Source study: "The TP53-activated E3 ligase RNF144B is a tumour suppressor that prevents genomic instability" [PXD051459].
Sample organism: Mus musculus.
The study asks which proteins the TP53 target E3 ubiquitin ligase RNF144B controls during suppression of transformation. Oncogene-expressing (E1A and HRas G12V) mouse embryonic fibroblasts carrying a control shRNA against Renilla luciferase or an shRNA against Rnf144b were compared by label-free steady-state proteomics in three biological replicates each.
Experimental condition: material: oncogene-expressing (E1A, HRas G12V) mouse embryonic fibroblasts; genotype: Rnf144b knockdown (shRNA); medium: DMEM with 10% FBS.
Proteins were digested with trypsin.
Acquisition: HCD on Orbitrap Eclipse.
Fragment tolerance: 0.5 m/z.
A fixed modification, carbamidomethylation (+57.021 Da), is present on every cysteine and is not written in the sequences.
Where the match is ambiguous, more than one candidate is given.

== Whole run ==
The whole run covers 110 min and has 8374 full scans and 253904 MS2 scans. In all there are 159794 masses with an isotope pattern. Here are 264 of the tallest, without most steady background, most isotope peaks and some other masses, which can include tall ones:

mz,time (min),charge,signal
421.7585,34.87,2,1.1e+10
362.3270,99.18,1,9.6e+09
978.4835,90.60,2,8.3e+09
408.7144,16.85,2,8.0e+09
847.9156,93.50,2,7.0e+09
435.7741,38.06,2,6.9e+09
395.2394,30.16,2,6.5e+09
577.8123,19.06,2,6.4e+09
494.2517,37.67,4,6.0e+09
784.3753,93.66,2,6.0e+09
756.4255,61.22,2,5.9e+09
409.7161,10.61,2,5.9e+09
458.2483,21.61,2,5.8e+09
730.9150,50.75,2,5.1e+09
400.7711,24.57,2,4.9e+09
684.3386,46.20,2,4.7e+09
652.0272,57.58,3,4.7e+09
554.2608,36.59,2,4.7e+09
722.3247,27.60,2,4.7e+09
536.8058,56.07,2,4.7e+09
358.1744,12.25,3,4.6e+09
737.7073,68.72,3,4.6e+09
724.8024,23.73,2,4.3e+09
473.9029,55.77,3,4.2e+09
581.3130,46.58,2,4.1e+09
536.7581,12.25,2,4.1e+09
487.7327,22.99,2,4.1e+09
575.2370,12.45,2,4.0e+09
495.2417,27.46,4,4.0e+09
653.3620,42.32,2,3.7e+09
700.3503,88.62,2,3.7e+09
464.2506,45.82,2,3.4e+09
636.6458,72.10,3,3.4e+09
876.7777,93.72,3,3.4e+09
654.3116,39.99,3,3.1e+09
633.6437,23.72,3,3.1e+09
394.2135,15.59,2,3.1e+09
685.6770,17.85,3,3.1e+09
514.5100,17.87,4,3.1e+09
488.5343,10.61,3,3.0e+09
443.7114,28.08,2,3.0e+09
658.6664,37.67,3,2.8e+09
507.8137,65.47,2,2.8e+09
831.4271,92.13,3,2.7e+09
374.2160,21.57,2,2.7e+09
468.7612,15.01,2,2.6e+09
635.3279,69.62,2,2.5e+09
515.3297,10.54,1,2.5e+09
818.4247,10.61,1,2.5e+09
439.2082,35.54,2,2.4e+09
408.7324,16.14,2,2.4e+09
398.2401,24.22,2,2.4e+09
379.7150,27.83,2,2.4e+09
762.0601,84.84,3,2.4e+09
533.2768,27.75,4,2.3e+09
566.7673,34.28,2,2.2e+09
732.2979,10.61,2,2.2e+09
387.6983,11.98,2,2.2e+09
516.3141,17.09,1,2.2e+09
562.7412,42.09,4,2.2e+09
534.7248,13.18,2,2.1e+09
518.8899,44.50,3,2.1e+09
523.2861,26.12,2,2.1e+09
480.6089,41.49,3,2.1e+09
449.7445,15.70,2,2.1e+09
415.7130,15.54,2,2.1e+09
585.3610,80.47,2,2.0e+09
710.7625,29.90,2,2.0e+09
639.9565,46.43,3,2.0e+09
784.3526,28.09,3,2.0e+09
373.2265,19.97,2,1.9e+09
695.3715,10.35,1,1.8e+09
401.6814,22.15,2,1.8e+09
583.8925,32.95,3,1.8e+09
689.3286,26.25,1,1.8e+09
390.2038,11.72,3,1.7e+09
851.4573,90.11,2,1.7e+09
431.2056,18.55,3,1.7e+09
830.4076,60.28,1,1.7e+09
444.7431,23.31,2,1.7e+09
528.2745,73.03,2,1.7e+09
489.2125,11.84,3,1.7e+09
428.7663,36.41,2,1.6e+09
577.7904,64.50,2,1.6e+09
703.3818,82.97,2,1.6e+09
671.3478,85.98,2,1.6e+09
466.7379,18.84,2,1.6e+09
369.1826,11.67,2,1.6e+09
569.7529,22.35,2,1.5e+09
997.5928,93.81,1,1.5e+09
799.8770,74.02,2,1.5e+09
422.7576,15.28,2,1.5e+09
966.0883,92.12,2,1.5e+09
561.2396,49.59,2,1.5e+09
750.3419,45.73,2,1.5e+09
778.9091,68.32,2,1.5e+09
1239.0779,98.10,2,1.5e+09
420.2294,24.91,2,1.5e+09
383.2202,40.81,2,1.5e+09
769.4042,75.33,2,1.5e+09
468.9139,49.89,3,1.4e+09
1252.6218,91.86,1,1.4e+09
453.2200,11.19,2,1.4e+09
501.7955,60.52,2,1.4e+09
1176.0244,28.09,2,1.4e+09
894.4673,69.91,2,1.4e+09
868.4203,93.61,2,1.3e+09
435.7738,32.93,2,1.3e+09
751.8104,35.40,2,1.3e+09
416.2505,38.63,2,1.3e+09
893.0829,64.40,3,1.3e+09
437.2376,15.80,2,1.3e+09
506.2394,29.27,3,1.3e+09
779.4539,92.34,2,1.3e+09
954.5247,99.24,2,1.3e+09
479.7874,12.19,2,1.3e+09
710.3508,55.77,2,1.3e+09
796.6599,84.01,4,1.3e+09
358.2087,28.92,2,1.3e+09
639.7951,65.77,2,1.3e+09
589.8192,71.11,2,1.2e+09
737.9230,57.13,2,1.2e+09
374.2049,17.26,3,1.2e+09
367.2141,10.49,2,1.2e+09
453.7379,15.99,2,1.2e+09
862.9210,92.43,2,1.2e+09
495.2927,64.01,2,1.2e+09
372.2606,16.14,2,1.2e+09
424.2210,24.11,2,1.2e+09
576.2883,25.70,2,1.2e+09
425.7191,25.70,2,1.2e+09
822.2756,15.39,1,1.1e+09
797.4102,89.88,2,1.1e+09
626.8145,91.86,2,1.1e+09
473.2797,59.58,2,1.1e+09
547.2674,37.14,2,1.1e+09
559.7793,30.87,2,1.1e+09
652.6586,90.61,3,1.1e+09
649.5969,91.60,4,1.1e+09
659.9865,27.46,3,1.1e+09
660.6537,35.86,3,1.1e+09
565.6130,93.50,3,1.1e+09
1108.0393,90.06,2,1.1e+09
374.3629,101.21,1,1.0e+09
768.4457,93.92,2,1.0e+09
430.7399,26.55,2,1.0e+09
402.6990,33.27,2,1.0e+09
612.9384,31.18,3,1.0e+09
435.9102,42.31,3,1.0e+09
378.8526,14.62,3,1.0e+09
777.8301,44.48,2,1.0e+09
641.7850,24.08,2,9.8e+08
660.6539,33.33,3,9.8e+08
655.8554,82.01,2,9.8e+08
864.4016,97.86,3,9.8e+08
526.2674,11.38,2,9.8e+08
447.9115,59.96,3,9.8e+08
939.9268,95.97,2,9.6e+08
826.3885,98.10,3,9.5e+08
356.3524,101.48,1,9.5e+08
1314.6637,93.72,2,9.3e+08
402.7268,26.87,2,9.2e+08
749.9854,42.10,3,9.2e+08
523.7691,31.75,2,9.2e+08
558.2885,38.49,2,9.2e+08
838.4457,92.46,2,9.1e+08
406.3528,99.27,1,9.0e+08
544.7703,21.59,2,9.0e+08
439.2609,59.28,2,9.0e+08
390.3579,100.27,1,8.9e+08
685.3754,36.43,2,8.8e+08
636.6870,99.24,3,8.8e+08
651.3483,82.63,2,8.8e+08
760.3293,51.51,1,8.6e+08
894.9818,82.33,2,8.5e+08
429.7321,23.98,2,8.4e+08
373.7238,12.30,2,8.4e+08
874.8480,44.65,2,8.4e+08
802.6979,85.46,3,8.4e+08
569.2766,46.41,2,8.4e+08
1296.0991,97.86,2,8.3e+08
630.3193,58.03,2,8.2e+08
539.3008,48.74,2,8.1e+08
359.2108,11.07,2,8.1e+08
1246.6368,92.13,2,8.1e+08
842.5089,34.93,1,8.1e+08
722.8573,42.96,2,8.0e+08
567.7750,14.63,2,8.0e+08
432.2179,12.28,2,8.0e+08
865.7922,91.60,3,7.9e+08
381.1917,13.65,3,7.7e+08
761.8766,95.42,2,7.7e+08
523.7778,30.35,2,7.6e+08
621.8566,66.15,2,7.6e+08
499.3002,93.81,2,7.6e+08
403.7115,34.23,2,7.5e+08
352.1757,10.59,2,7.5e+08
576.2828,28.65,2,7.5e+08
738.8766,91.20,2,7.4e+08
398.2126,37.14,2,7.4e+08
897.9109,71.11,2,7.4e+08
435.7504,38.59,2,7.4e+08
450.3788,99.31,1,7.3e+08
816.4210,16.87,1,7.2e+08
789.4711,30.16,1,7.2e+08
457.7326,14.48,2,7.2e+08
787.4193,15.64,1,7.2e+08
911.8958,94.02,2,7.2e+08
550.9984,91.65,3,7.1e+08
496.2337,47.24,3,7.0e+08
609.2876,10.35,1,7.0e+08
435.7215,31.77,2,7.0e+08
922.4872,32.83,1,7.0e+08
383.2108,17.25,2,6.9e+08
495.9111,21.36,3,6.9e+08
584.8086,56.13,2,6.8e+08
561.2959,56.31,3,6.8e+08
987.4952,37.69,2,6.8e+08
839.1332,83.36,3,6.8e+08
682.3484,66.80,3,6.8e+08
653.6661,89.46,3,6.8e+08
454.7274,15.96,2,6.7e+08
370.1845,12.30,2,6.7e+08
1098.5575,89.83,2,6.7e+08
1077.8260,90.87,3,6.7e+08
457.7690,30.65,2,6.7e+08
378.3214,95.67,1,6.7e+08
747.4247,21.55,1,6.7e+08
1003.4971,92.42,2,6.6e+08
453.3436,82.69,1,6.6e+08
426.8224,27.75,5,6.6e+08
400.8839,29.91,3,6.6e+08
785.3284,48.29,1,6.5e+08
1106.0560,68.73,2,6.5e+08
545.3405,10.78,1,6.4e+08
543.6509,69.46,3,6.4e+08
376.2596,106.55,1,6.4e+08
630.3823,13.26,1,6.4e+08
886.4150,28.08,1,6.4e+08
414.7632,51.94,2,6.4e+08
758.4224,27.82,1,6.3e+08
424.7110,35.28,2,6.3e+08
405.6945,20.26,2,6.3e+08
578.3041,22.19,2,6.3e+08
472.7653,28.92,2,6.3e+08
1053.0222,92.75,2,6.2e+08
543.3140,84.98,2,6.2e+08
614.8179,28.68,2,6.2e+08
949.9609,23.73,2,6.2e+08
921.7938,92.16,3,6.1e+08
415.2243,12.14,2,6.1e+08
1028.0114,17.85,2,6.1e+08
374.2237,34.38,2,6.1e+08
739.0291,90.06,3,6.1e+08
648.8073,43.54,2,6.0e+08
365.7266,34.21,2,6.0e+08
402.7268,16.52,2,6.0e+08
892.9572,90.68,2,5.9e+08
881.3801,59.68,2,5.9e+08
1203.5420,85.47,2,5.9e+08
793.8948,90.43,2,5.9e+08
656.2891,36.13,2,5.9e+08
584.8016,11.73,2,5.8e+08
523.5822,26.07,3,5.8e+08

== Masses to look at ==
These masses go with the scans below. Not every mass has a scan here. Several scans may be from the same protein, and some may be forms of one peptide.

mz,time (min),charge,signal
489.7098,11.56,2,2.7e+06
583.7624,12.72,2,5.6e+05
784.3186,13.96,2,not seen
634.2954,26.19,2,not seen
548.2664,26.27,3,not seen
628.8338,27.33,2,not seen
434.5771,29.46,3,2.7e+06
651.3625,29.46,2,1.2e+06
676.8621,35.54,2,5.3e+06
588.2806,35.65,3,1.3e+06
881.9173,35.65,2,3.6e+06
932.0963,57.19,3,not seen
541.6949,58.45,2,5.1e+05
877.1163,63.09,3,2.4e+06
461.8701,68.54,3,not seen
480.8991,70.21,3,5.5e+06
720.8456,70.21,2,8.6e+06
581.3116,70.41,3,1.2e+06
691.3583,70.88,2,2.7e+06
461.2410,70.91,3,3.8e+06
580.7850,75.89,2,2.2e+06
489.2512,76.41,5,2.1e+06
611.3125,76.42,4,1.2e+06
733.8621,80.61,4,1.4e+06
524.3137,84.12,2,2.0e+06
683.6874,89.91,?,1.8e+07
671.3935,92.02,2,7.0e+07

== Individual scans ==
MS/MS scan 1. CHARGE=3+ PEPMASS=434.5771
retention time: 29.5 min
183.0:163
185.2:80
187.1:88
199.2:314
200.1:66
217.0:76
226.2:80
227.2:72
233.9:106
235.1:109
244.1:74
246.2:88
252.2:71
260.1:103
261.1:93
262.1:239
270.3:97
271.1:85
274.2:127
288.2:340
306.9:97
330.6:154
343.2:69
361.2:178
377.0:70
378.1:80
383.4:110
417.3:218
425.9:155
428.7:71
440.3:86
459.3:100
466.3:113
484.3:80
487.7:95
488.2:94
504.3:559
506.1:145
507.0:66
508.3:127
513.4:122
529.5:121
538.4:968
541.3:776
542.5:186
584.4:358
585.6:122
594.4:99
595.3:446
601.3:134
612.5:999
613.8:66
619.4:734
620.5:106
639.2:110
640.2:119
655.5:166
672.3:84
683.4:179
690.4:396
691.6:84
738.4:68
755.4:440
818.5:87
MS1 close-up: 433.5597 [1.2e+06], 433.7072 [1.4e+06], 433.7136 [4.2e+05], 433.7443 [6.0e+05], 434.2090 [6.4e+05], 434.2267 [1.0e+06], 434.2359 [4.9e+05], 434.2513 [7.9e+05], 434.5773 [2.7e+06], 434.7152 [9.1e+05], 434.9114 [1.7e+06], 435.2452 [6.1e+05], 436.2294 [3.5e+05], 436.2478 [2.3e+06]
Top candidate: RLITGAADSELR, very strong
From: WD repeat-containing protein 3 (Wdr3, Q8BHB4)
Annotated peaks: b(2)-H2O 252.2, b(2) or y(2)-H2O 270.3, y(2) 288.2, b(6)²⁺ 306.9, b(3) 383.4, y(3) 417.3, prec-H2O³⁺ 428.7, b(4) 484.3, y(4) 504.3, a(5) 513.4, b(5) 541.3, b(5) iso1 542.5, b(6)-H2O 594.4, y(5)-H2O 601.3, b(6) 612.5, y(5) 619.4, y(5) iso1 620.5, b(7) 683.4, y(6) 690.4, y(8) 818.5

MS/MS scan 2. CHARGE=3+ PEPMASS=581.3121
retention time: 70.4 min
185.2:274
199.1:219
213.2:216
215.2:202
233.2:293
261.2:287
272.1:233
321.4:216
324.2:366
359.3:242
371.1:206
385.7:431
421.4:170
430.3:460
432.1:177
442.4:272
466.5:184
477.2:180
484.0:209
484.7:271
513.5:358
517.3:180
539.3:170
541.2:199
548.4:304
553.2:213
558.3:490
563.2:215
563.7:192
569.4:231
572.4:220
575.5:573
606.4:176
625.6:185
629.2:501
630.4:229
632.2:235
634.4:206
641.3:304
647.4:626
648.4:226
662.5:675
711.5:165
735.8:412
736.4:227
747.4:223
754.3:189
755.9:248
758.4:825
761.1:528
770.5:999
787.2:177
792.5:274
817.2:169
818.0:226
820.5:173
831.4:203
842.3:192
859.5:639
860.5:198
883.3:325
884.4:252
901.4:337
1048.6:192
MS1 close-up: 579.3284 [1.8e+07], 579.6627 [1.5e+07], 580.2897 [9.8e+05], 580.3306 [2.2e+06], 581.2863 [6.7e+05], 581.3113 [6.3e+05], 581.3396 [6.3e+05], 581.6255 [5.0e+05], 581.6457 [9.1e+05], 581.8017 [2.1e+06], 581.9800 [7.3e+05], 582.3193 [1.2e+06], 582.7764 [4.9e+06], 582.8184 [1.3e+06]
Top candidate: DRLQQELTEAQAALR, very strong
From: Serine/threonine-protein kinase MRCK gamma (Cdc42bpg, Q80UW5)
Annotated peaks: b(2) 272.1, b(5)²⁺ 321.4, y(3) 359.3, b(6)²⁺ 385.7, y(4) 430.3, b(7)²⁺ 442.4, b(4) 513.5, y(5)-NH3 541.2, b(9)-H2O²⁺ 548.4, y(5) 558.3, prec-H2O³⁺ 575.5, y(6) 629.2, b(5) 641.3, y(13)²⁺ 735.8, y(7) 758.4, b(6) 770.5, y(8) 859.5, y(8) iso1 860.5, b(7) 883.3

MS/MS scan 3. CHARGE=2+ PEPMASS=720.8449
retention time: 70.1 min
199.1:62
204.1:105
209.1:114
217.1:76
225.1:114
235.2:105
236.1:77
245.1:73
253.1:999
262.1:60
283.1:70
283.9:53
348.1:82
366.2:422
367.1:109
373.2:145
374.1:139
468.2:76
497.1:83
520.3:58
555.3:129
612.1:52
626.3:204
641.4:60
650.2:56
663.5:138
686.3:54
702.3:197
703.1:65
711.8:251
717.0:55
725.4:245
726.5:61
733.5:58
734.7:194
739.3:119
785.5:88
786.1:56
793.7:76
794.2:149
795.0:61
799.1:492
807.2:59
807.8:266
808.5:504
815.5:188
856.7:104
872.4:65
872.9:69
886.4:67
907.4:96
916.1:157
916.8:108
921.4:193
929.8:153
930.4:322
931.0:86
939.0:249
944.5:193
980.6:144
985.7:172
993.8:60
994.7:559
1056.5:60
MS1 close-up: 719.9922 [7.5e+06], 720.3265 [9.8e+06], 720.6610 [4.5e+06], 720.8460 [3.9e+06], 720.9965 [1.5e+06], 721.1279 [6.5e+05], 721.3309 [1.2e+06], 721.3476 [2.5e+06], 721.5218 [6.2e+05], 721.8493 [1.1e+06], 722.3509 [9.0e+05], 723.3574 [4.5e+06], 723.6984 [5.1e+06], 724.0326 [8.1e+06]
Top candidate: DHIMEIFSTYGK, very strong
From: RNA-binding protein with serine-rich domain 1 (Rnps1, Q99M28)
Annotated peaks: y(2) 204.1, a(2) 225.1, b(2)-H2O 235.2, b(2) 253.1, b(3) 366.2, y(4) 468.2, b(4) 497.1, y(5) 555.3, b(5) 626.3, y(11)²⁺ 663.5, y(6) 702.3, y(6) iso1 703.1, prec-H2O²⁺ 711.8, b(6) 739.3, y(7) 815.5, b(7) 886.4, y(8) 944.5, b(9)-H2O 1056.5

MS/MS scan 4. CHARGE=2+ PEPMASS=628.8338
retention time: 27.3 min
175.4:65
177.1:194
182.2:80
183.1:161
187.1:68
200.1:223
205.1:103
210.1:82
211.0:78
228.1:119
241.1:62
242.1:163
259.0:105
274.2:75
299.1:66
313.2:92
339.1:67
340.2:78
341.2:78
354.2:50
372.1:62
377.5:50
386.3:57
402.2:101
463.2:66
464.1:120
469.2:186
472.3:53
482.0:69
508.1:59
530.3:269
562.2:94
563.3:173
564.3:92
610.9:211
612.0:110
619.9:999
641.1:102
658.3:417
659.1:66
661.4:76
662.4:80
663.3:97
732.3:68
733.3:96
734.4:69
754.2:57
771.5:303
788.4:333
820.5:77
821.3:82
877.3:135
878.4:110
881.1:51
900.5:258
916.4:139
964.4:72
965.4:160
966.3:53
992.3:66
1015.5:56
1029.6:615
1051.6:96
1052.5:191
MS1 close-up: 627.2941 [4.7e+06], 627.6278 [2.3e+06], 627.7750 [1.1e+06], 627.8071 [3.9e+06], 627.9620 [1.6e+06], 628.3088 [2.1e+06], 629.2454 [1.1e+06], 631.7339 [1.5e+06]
Top candidate: QVEELQQQVR, very strong
From: Polyamine-modulated factor 1 (Pmf1, Q9CPV5)
Annotated peaks: a(2) 200.1, b(2)-H2O 210.1, b(2) 228.1, y(2) 274.2, b(3)-H2O 339.1, b(3)-NH3 340.2, y(6)²⁺ 386.3, y(3) 402.2, b(4)-NH3 469.2, y(4) 530.3, prec-H2O²⁺ 619.9, y(5) 658.3, y(5) iso1 659.1, y(6) 771.5, y(7) 900.5, b(8)-H2O 965.4, b(8)-H2O iso1 966.3, y(8) 1029.6

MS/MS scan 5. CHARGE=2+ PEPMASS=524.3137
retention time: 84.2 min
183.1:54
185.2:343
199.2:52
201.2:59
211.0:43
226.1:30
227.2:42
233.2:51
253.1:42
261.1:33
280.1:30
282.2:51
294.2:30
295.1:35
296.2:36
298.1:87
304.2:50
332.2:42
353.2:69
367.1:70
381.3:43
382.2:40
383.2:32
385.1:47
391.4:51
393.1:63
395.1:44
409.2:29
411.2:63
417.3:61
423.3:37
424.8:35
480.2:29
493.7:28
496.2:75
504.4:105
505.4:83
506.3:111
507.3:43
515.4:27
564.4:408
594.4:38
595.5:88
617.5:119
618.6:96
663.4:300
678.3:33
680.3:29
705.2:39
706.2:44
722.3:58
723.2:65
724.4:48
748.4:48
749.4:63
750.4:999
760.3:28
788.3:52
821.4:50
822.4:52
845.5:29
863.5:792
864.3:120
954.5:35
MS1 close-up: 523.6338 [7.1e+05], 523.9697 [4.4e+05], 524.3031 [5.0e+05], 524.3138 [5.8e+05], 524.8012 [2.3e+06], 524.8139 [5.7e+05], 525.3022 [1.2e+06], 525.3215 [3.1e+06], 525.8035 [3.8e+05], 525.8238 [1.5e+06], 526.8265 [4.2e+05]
Top candidate: ALLSVFLER, very strong
From: Extended synaptotagmin-1 (Esyt1, Q3U7R1)
Annotated peaks: b(2) 185.2, b(3)-H2O 280.1, b(3) 298.1, y(2) 304.2, y(3) 417.3, y(4) 564.4, y(5) 663.4, y(6) 750.4, y(7) 863.5

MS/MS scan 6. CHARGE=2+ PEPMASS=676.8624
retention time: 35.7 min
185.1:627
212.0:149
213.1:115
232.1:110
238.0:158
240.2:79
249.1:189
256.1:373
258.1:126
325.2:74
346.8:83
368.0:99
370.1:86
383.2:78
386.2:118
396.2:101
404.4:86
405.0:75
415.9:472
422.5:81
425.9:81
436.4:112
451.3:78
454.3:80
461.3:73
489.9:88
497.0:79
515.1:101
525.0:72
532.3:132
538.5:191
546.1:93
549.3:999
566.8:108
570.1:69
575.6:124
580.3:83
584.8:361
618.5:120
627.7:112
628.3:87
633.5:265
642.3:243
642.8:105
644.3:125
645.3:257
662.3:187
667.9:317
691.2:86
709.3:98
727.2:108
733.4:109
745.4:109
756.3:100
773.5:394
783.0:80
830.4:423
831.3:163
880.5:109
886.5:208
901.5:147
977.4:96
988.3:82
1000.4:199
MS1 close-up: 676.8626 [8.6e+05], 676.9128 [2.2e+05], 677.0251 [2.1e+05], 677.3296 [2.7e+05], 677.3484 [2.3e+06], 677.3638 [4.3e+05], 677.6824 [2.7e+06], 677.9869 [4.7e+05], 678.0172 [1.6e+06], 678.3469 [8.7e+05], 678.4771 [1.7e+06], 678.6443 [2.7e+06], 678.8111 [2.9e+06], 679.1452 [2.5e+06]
Top candidate: SPAPNIQLQQEK, very strong
From: Serine/threonine-protein kinase MRCK gamma (Cdc42bpg, Q80UW5)
Annotated peaks: b(2) 185.1, b(3)-H2O 238.0, b(3) 256.1, y(2)-H2O 258.1, a(4) 325.2, y(3)-H2O 386.2, y(4) 532.3, y(9)²⁺ 549.3, b(6) 580.3, y(10)²⁺ 584.8, y(5)-NH3 628.3, y(11)²⁺ 633.5, y(5) 645.3, prec-H2O²⁺ 667.9, y(6) 773.5, y(7) 886.5, y(8) 1000.4

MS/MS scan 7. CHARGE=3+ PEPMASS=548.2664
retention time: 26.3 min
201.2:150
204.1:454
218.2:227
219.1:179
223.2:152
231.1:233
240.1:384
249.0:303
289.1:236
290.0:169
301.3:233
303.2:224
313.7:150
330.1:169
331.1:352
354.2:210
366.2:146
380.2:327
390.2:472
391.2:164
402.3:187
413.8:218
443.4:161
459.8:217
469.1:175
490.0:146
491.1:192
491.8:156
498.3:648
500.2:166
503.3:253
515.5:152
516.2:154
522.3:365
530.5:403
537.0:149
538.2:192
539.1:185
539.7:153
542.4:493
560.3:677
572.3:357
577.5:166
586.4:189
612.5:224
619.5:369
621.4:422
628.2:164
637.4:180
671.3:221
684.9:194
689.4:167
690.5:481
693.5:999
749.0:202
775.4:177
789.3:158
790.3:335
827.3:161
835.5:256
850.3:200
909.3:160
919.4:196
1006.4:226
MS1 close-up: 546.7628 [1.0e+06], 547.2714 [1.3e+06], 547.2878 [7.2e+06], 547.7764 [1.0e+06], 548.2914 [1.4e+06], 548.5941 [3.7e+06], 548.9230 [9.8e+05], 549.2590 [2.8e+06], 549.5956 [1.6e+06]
Top candidate: EQLEHACSQGISVGK, very strong
From: Serine/threonine-protein kinase MRCK gamma (Cdc42bpg, Q80UW5)
Annotated peaks: y(2) 204.1, y(3) 303.2, y(4) 390.2, y(4) iso1 391.2, b(8)-H2O²⁺ 469.1, b(4) 500.2, y(5) 503.3, y(6) 560.3, y(11)²⁺ 572.3, b(12)²⁺ or y(7)-NH3 671.3, y(13)²⁺ 693.5, y(8) 775.4, b(7)-H2O 850.3, y(10) 1006.4

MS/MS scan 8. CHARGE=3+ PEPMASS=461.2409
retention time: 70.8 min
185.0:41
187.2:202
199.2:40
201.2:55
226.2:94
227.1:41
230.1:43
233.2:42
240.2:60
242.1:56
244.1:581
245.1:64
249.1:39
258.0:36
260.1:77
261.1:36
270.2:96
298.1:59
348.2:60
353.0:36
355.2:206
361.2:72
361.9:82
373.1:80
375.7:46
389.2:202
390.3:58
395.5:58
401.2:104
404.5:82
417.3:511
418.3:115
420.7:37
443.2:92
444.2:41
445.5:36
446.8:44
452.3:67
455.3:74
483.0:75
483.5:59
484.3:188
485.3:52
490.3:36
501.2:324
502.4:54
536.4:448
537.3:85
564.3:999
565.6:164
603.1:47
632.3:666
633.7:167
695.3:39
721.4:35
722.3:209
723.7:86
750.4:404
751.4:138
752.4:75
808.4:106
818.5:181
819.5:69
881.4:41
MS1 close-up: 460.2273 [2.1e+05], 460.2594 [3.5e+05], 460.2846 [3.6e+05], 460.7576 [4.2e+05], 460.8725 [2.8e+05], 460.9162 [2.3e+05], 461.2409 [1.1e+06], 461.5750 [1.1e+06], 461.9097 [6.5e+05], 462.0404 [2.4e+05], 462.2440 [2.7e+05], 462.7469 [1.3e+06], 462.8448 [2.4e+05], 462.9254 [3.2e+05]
Top candidate: RLFFWMQEPK, very strong
From: Proteasomal ubiquitin receptor ADRM1 (Adrm1, Q9JKV1)
Annotated peaks: y(3)²⁺ 187.2, y(2)-H2O 226.2, y(2) 244.1, b(2) 270.2, y(3)-H2O 355.2, y(3) 373.1, b(5)²⁺ 375.7, a(3) 389.2, b(3) 417.3, b(3) iso1 418.3, y(4)-NH3 484.3, y(4)-NH3 iso1 485.3, y(4) 501.2, y(4) iso1 502.4, a(4) 536.4, b(4) 564.3, y(5) 632.3, b(5) 750.4, b(5) iso1 751.4, y(6) 818.5, y(6) iso1 819.5, b(6) 881.4

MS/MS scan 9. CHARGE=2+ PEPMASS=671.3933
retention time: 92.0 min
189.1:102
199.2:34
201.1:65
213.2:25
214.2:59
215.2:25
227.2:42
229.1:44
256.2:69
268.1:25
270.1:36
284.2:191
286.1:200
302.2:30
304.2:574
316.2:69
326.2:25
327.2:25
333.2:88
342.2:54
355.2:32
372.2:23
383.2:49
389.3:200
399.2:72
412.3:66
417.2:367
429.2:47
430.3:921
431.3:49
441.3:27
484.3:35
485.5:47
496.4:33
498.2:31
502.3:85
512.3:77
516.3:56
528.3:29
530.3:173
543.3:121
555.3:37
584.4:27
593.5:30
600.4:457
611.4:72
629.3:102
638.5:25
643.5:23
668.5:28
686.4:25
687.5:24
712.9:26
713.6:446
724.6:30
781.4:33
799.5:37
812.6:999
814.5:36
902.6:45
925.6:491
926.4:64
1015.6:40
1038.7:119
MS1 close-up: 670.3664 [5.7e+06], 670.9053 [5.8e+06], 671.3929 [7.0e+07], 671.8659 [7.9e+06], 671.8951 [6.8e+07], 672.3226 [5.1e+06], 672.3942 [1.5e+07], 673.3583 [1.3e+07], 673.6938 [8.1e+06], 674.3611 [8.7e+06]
Top candidate: TSDLIVLGLPWK, very strong
From: TAR DNA-binding protein 43 (Tardbp, Q921F2)
Annotated peaks: b(2) 189.1, b(3)-H2O 286.1, b(3) 304.2, y(2)-NH3 316.2, y(2) 333.2, a(4) 389.3, b(4)-H2O 399.2, y(3)-H2O 412.3, b(4) 417.2, y(3) 430.3, y(3) iso1 431.3, a(5) 502.3, b(5)-H2O 512.3, b(5) 530.3, y(4) 543.3, y(5) 600.4, b(6)-H2O 611.4, b(6) 629.3, y(6) 713.6, b(8)-H2O 781.4, b(8) 799.5, y(7) 812.6, y(8) 925.6, y(8) iso1 926.4, y(9) 1038.7

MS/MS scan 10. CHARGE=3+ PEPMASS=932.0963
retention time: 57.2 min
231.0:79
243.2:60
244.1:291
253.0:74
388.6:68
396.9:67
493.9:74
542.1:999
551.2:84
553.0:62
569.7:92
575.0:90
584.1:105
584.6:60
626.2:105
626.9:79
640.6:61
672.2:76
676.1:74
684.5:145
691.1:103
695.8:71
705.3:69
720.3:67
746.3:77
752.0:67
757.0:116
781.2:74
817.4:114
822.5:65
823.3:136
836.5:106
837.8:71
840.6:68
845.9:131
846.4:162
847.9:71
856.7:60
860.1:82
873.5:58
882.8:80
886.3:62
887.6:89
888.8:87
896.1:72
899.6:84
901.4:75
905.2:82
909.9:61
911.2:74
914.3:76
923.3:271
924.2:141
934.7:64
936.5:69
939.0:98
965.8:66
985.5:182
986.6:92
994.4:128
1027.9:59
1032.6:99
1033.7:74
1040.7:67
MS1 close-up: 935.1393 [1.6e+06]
Top candidate: IEDNEGHQAGDLTESDPPALEGEELK with an M+1 precursor, strong
From: Claspin (Clspn, Q80YR7)
Annotated peaks: y(10)²⁺ 542.1, b(5)-NH3 or b(11)²⁺ 584.1, b(13)²⁺ 691.1, y(7) 817.4, b(17)²⁺ or b(8)-H2O 905.2, b(8) 923.3, b(8) iso1 924.2, y(9) 985.5, y(9) iso1 986.6, b(9) 994.4

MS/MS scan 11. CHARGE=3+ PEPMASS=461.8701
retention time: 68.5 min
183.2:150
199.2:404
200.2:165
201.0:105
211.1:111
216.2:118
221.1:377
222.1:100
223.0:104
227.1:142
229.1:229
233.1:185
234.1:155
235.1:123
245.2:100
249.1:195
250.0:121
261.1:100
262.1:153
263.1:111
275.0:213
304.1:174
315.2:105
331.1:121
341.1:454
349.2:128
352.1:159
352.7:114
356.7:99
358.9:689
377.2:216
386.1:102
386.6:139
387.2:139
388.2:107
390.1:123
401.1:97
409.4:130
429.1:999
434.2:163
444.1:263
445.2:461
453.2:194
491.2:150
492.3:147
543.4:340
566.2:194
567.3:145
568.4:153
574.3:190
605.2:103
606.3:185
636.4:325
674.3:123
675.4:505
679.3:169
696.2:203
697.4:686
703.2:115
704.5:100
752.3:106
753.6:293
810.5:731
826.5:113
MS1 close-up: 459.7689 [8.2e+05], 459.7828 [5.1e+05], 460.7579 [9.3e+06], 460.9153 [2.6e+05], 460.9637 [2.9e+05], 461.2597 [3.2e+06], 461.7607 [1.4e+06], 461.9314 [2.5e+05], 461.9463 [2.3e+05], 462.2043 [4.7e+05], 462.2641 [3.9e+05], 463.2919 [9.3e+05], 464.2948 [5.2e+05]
Top candidate: SSSSSSSSGSPSPSR, strong
From: RNA-binding protein with serine-rich domain 1 (Rnps1, Q99M28)
Annotated peaks: b(3) or y(2) 262.1, b(4) or b(8)²⁺ 349.2, y(5) 543.4, b(14)²⁺ or y(13)²⁺ 605.2, b(8) 697.4

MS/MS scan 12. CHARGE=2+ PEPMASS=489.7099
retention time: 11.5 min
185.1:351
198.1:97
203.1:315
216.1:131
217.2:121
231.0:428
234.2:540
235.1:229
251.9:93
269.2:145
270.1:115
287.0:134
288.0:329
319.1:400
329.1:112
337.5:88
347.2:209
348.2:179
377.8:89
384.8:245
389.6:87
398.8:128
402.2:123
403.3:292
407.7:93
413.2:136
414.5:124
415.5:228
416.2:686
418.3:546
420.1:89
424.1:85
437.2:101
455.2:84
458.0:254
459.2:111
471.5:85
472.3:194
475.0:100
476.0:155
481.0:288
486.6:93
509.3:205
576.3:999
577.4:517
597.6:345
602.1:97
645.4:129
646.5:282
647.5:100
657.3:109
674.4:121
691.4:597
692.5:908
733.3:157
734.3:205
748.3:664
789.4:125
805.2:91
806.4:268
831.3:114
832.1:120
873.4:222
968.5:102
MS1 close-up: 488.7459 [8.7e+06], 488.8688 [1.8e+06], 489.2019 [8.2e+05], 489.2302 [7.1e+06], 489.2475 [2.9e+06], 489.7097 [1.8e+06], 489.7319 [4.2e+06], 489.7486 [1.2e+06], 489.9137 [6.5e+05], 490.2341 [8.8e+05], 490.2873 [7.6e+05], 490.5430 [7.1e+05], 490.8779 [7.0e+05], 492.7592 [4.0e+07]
Top candidate: DDGDSAVGSR, strong
From: Enhancer of mRNA-decapping protein 4 (Edc4, Q3UJB9)
Annotated peaks: a(2) 203.1, b(2) 231.0, b(3) 288.0, y(3) 319.1, y(4) 418.3, y(5)-NH3 472.3, y(6) 576.3, y(7) 691.4, y(8) 748.3

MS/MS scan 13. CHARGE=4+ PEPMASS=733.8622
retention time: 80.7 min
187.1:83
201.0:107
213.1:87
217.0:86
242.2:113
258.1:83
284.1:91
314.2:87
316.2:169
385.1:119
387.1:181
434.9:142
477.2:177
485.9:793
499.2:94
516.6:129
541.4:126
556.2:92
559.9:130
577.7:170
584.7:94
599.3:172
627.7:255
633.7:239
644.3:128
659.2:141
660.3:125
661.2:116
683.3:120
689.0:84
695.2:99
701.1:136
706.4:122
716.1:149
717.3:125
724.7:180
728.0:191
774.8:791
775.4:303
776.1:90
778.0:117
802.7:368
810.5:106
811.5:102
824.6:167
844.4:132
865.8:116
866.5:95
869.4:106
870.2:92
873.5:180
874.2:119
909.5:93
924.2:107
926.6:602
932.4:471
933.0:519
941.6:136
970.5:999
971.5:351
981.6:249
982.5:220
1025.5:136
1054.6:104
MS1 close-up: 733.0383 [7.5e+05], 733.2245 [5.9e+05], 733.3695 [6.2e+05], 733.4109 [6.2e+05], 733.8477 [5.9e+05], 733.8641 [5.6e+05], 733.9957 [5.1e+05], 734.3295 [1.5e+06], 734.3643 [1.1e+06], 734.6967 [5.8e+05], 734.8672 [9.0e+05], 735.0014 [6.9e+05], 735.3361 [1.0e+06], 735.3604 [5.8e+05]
Top candidate: IMNHEDHLQFPADVTDVPASAQDLIR, very strong
From: Serine/threonine-protein kinase MRCK gamma (Cdc42bpg, Q80UW5)
Annotated peaks: y(9)²⁺ 485.9, b(9)²⁺ 559.9, y(5) 644.3, b(13)²⁺ 774.8, y(7) 802.7, b(14)²⁺ 824.6, y(8) 873.5, b(16)²⁺ 932.4, y(9) 970.5, y(9) iso1 971.5

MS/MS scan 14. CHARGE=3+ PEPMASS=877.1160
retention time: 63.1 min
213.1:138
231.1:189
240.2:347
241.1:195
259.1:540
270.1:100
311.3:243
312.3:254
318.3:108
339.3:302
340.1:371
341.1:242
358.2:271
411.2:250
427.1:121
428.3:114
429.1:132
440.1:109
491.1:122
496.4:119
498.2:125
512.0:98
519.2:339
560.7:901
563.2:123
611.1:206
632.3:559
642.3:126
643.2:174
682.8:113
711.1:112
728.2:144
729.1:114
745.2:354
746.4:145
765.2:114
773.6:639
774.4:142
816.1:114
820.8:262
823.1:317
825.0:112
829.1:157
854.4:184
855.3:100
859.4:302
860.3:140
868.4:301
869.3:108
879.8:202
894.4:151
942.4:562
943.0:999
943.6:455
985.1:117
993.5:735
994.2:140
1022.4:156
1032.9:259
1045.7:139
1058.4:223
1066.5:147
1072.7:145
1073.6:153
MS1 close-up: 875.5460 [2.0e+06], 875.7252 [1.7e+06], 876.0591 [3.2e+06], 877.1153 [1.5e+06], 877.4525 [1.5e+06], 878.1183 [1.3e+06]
Top candidate: EEVASETPAAVPDITPPAPDRPIEK, very strong
From: Protein CASC3 (Casc3, Q8K3W3)
Annotated peaks: a(2) 231.1, b(2) 259.1, b(3)-H2O 340.1, b(3) 358.2, b(4)-H2O 411.2, b(4) 429.1, b(5)-H2O 498.2, y(9)²⁺ 512.0, y(11)²⁺ 611.1, y(5) 642.3, b(7)-H2O 728.2, y(14)²⁺ 773.6, y(15)²⁺ 823.1, y(7) 854.4, y(7) iso1 855.3, y(17)²⁺ 894.4, y(18)²⁺ 942.4, y(19)²⁺ 993.5, y(9) 1022.4, b(11)-H2O 1066.5, b(21)²⁺ 1072.7

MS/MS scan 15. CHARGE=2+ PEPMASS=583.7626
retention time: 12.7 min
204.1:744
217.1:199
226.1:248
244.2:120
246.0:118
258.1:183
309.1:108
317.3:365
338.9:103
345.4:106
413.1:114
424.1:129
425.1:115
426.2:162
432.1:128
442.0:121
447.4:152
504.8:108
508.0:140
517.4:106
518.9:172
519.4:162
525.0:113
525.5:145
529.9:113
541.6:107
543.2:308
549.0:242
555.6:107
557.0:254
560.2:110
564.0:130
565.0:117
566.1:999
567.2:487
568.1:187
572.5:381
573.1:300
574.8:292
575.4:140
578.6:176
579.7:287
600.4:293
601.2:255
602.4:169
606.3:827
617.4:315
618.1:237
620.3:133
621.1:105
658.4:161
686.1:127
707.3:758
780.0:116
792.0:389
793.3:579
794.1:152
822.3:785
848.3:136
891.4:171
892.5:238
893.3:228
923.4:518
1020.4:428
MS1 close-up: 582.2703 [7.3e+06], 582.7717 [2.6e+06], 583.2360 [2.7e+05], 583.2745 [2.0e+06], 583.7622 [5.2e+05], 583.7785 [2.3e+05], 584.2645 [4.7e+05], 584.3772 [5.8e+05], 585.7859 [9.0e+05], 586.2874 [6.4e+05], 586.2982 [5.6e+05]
Top candidate: ENTDTSSDIGK, very strong
From: Claspin (Clspn, Q80YR7)
Annotated peaks: y(2) 204.1, b(2)-H2O 226.1, b(2) 244.2, y(3) 317.3, y(4) or a(4) 432.1, y(10)²⁺ or y(5) 519.4, b(5)-H2O 543.2, prec-H2O²⁺ 574.8, y(6) 606.3, y(7) 707.3, y(8) 822.3, y(9) 923.4, b(10) 1020.4

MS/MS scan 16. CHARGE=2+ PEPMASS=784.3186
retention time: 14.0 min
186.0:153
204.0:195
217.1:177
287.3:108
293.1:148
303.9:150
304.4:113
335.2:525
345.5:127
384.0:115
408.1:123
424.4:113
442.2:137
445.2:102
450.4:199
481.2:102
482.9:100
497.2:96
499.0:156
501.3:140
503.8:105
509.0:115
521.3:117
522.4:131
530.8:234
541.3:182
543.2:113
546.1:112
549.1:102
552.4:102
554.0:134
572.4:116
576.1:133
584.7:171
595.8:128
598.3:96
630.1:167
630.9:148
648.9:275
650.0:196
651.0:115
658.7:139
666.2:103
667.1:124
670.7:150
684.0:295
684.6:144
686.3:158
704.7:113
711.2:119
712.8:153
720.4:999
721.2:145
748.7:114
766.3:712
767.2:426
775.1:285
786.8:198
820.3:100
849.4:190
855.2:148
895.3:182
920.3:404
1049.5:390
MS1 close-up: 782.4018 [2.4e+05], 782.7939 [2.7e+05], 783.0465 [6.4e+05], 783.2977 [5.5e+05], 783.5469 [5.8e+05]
Top candidate: TDSSQEAEAQAN[+0.9840]CR, very strong
From: Exportin-5 (Xpo5, Q924C1)
Annotated peaks: b(2) 217.1, y(2) 335.2, b(5)-H2O 501.3, y(4) 521.3, b(6)-H2O 630.1, y(6) 720.4, y(6) iso1 721.2, y(7) 849.4, y(8) 920.3, y(9) 1049.5

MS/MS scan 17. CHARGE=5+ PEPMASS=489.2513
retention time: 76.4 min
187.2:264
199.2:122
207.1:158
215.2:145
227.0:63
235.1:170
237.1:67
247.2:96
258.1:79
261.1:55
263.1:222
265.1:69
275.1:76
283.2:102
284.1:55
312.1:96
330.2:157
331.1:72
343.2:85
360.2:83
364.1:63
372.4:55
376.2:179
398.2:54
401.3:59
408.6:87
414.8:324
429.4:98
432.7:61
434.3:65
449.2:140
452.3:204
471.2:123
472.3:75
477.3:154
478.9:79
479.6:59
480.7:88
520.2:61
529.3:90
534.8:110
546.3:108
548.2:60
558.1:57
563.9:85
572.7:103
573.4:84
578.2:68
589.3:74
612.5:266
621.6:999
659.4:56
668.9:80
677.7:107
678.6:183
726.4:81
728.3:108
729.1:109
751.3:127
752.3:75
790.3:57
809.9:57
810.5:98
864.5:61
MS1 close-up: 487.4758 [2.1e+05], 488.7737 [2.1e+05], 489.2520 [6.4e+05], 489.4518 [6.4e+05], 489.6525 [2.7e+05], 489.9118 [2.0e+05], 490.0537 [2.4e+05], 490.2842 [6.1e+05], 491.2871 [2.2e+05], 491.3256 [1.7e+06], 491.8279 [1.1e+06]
Top candidate: LTDFLSFYTLPSTVMHHPAHK, very strong
From: Glycylpeptide N-tetradecanoyltransferase 2 (Nmt2, O70311)
Annotated peaks: a(2) 187.2, b(2) 215.2, b(3) 330.2, y(11)³⁺ 414.8, y(7)²⁺ 429.4, y(4)-H2O 434.3, y(4) 452.3, b(4) 477.3, y(8)²⁺ 478.9, y(5) 589.3, y(11)²⁺ 621.6, b(6)-H2O 659.4, y(6) 726.4, y(14)²⁺ 809.9

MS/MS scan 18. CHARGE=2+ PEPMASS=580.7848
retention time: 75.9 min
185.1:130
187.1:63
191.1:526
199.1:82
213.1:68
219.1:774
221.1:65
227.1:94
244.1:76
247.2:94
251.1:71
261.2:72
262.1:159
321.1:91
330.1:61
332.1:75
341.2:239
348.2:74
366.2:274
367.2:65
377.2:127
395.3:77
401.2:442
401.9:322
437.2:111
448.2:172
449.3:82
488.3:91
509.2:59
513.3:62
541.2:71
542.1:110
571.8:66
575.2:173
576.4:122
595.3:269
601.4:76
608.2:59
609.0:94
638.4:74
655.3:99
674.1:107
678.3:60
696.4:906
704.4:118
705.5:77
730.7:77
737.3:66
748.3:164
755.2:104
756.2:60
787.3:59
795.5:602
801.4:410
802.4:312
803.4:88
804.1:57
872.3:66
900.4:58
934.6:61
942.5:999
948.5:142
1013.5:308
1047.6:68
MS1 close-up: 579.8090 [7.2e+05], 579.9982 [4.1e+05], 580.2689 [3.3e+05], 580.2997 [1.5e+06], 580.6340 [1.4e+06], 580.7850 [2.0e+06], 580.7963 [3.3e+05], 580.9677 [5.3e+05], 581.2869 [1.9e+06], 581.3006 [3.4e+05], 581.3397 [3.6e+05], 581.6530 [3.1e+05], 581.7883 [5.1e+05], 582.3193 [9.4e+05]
Top candidate: FAFVTFADDK, very strong
From: TAR DNA-binding protein 43 (Tardbp, Q921F2)
Annotated peaks: a(2) 191.1, b(2) 219.1, y(2)-H2O 244.1, y(2) 262.1, b(3)-H2O 348.2, b(3) 366.2, b(3) iso1 367.2, y(3) 377.2, a(4) 437.2, y(4) 448.2, prec-H2O²⁺ 571.8, y(5) 595.3, y(6)-H2O 678.3, y(6) 696.4, y(7) 795.5, y(8) 942.5, y(9) 1013.5

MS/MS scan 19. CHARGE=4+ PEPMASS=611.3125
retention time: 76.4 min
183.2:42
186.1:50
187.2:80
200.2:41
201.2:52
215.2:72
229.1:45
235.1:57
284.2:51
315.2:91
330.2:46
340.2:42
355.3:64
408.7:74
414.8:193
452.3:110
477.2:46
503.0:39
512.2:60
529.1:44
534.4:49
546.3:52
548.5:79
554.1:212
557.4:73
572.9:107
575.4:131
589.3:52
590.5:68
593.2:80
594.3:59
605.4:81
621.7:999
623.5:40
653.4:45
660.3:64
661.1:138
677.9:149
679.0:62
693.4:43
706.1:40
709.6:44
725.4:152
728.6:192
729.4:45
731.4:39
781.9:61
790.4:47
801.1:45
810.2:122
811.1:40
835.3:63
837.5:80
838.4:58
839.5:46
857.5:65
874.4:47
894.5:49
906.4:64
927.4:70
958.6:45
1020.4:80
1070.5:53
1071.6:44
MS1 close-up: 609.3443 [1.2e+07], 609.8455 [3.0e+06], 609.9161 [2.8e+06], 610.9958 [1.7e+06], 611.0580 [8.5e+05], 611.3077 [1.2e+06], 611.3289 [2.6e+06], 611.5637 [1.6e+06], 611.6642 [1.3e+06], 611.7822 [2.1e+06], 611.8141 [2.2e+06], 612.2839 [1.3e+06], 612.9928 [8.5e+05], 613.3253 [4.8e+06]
The same neutral mass as scan 17, at another charge and at about the same time. The peaks in common include that scan's b(2), b(3), b(4), y(4), y(5), y(11)²⁺, y(11)³⁺ and y(14)²⁺.
Top candidate: LTDFLSFYTLPSTVMHHPAHK, very strong
From: Glycylpeptide N-tetradecanoyltransferase 2 (Nmt2, O70311)
Annotated peaks: a(2) 187.2, b(2) 215.2, y(2) 284.2, b(3) 330.2, y(3) 355.3, y(11)³⁺ 414.8, y(4) 452.3, b(4) 477.2, y(10)²⁺ 572.9, y(5) 589.3, b(5) 590.5, y(11)²⁺ 621.7, y(12)²⁺ 677.9, b(12)²⁺ 693.4, y(13)²⁺ 728.6, y(14)²⁺ 810.2, y(7) 857.5

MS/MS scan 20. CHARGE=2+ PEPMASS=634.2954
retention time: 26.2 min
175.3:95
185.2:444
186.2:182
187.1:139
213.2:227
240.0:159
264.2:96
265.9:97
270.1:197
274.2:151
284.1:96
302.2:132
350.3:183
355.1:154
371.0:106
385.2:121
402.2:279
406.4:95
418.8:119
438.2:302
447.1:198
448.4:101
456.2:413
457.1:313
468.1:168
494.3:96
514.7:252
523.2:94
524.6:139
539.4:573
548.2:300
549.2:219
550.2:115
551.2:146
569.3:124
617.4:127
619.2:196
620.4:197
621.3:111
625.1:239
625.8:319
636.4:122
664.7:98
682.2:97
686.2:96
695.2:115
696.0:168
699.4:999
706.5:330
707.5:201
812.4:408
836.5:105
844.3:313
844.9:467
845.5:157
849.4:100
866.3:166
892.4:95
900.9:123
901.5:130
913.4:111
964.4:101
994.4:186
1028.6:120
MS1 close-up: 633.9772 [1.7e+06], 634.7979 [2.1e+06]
Top candidate: [-17.0265]-QQDTLCHQVR, very strong
From: Polyamine-modulated factor 1 (Pmf1, Q9CPV5)
Annotated peaks: y(1) 175.3, b(2) 240.0, y(2) 274.2, y(5)²⁺ 350.3, b(3) 355.1, y(3)-NH3 385.2, y(3) 402.2, b(4)-H2O 438.2, b(4) 456.2, y(8)²⁺ 514.7, y(4) 539.4, b(5)-H2O 551.2, b(5) 569.3, y(5) 699.4, y(6) 812.4, b(7)-NH3 849.4, b(7) 866.3, y(7) 913.4, b(8) 994.4, y(8) 1028.6

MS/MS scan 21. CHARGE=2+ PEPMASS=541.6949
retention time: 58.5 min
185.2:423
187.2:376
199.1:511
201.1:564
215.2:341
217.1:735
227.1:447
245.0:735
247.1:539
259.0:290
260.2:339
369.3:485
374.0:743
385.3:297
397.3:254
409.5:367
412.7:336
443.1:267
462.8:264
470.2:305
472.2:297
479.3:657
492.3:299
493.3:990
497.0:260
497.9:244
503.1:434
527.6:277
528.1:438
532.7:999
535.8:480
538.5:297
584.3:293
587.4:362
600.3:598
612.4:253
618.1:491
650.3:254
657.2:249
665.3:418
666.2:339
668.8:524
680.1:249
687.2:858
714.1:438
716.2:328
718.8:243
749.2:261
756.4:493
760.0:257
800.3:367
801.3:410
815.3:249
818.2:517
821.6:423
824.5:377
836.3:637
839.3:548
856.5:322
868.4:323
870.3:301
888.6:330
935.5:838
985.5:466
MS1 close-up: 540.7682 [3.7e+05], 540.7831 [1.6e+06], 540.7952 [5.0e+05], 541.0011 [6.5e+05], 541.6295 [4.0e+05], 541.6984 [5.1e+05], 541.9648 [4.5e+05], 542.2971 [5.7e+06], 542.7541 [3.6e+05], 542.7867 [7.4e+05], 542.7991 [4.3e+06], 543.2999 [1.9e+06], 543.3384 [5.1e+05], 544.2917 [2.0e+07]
Top candidate: DEEEDMSLD, very strong
From: Proteasomal ubiquitin receptor ADRM1 (Adrm1, Q9JKV1)
Annotated peaks: a(2) 217.1, b(2) 245.0, y(2) 247.1, b(3) 374.0, b(4) 503.1, prec-H2O²⁺ 532.7, b(5) 618.1, b(6) 749.2, b(7) 836.3

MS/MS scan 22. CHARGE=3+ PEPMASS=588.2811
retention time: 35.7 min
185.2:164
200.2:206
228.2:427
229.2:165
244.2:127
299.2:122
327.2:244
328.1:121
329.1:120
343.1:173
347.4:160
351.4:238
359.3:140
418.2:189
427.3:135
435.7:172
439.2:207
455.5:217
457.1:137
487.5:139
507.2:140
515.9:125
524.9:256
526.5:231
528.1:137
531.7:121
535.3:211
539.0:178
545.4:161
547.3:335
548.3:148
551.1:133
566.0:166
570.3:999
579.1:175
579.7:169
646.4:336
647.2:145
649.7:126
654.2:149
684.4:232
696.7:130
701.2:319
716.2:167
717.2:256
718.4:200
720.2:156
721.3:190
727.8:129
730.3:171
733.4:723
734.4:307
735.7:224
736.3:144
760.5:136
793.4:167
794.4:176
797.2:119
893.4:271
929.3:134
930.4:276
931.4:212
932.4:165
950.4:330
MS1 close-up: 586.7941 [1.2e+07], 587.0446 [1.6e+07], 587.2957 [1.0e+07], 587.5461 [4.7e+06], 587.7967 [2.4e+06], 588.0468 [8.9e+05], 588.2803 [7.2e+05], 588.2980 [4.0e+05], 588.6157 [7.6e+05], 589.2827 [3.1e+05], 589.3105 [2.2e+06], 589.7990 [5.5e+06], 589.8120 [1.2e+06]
Top candidate: VQVQDNEGCSVEATVK, very strong
From: Filamin-A (Flna, Q8BTM8)
Annotated peaks: b(2) 228.2, a(3) 299.2, b(3) 327.2, y(3) 347.4, y(4) 418.2, b(8)²⁺ 435.7, b(9)²⁺ 515.9, y(5) 547.3, y(5) iso1 548.3, b(5) 570.3, y(6) 646.4, b(6) 684.4, y(7) 733.4, y(7) iso1 734.4, y(8) 893.4, y(9) 950.4

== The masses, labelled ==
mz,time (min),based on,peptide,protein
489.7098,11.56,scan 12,DDGDSAVGSR,Edc4
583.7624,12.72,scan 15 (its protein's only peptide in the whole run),ENTDTSSDIGK,Clspn (rests on one peptide)
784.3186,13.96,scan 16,TDSSQEAEAQAN[+0.9840]CR,Xpo5
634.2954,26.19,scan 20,[-17.0265]-QQDTLCHQVR,Pmf1
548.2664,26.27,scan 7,EQLEHACSQGISVGK,Cdc42bpg
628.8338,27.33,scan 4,QVEELQQQVR,Pmf1
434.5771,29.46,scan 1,RLITGAADSELR,Wdr3
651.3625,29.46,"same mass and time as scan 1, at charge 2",RLITGAADSELR,Wdr3
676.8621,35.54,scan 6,SPAPNIQLQQEK,Cdc42bpg
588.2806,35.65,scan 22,VQVQDNEGCSVEATVK,Flna
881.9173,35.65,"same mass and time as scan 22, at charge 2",VQVQDNEGCSVEATVK,Flna
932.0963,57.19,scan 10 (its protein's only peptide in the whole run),IEDNEGHQAGDLTESDPPALEGEELK with an M+1 precursor,Clspn (rests on one peptide)
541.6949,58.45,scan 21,DEEEDMSLD,Adrm1
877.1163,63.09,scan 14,EEVASETPAAVPDITPPAPDRPIEK,Casc3
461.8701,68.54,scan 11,SSSSSSSSGSPSPSR,Rnps1
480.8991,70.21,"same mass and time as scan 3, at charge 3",DHIMEIFSTYGK,Rnps1
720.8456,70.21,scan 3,DHIMEIFSTYGK,Rnps1
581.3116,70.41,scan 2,DRLQQELTEAQAALR,Cdc42bpg
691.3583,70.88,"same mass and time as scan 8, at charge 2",RLFFWMQEPK,Adrm1
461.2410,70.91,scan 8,RLFFWMQEPK,Adrm1
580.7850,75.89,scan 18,FAFVTFADDK,Tardbp
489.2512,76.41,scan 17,LTDFLSFYTLPSTVMHHPAHK,Nmt2
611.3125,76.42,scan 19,LTDFLSFYTLPSTVMHHPAHK,Nmt2
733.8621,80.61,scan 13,IMNHEDHLQFPADVTDVPASAQDLIR,Cdc42bpg
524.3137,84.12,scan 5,ALLSVFLER,Esyt1
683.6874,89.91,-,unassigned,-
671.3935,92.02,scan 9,TSDLIVLGLPWK,Tardbp

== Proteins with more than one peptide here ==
- Scans 2, 6, 7 and 13: 4 peptides of Serine/threonine-protein kinase MRCK gamma (Cdc42bpg, Q80UW5). These scans cover residues 288-313, 481-507 and 616-630 of its 1551 residues.
- Scans 3 and 11: 2 peptides of RNA-binding protein with serine-rich domain 1 (Rnps1, Q99M28). These scans cover residues 114-128 and 175-186 of its 305 residues.
- Scans 4 and 20: 2 peptides of Polyamine-modulated factor 1 (Pmf1, Q9CPV5). These scans cover residues 141-150 and 169-178 of its 202 residues.
- Scans 8 and 21: 2 peptides of Proteasomal ubiquitin receptor ADRM1 (Adrm1, Q9JKV1). These scans cover residues 104-113 and 399-407 of its 407 residues.
- Scans 9 and 18: 2 peptides of TAR DNA-binding protein 43 (Tardbp, Q921F2). These scans cover residues 103-114 and 229-238 of its 414 residues.
- Scans 10 and 15: 2 peptides of Claspin (Clspn, Q80YR7). These scans cover residues 433-458 and 677-687 of its 1315 residues.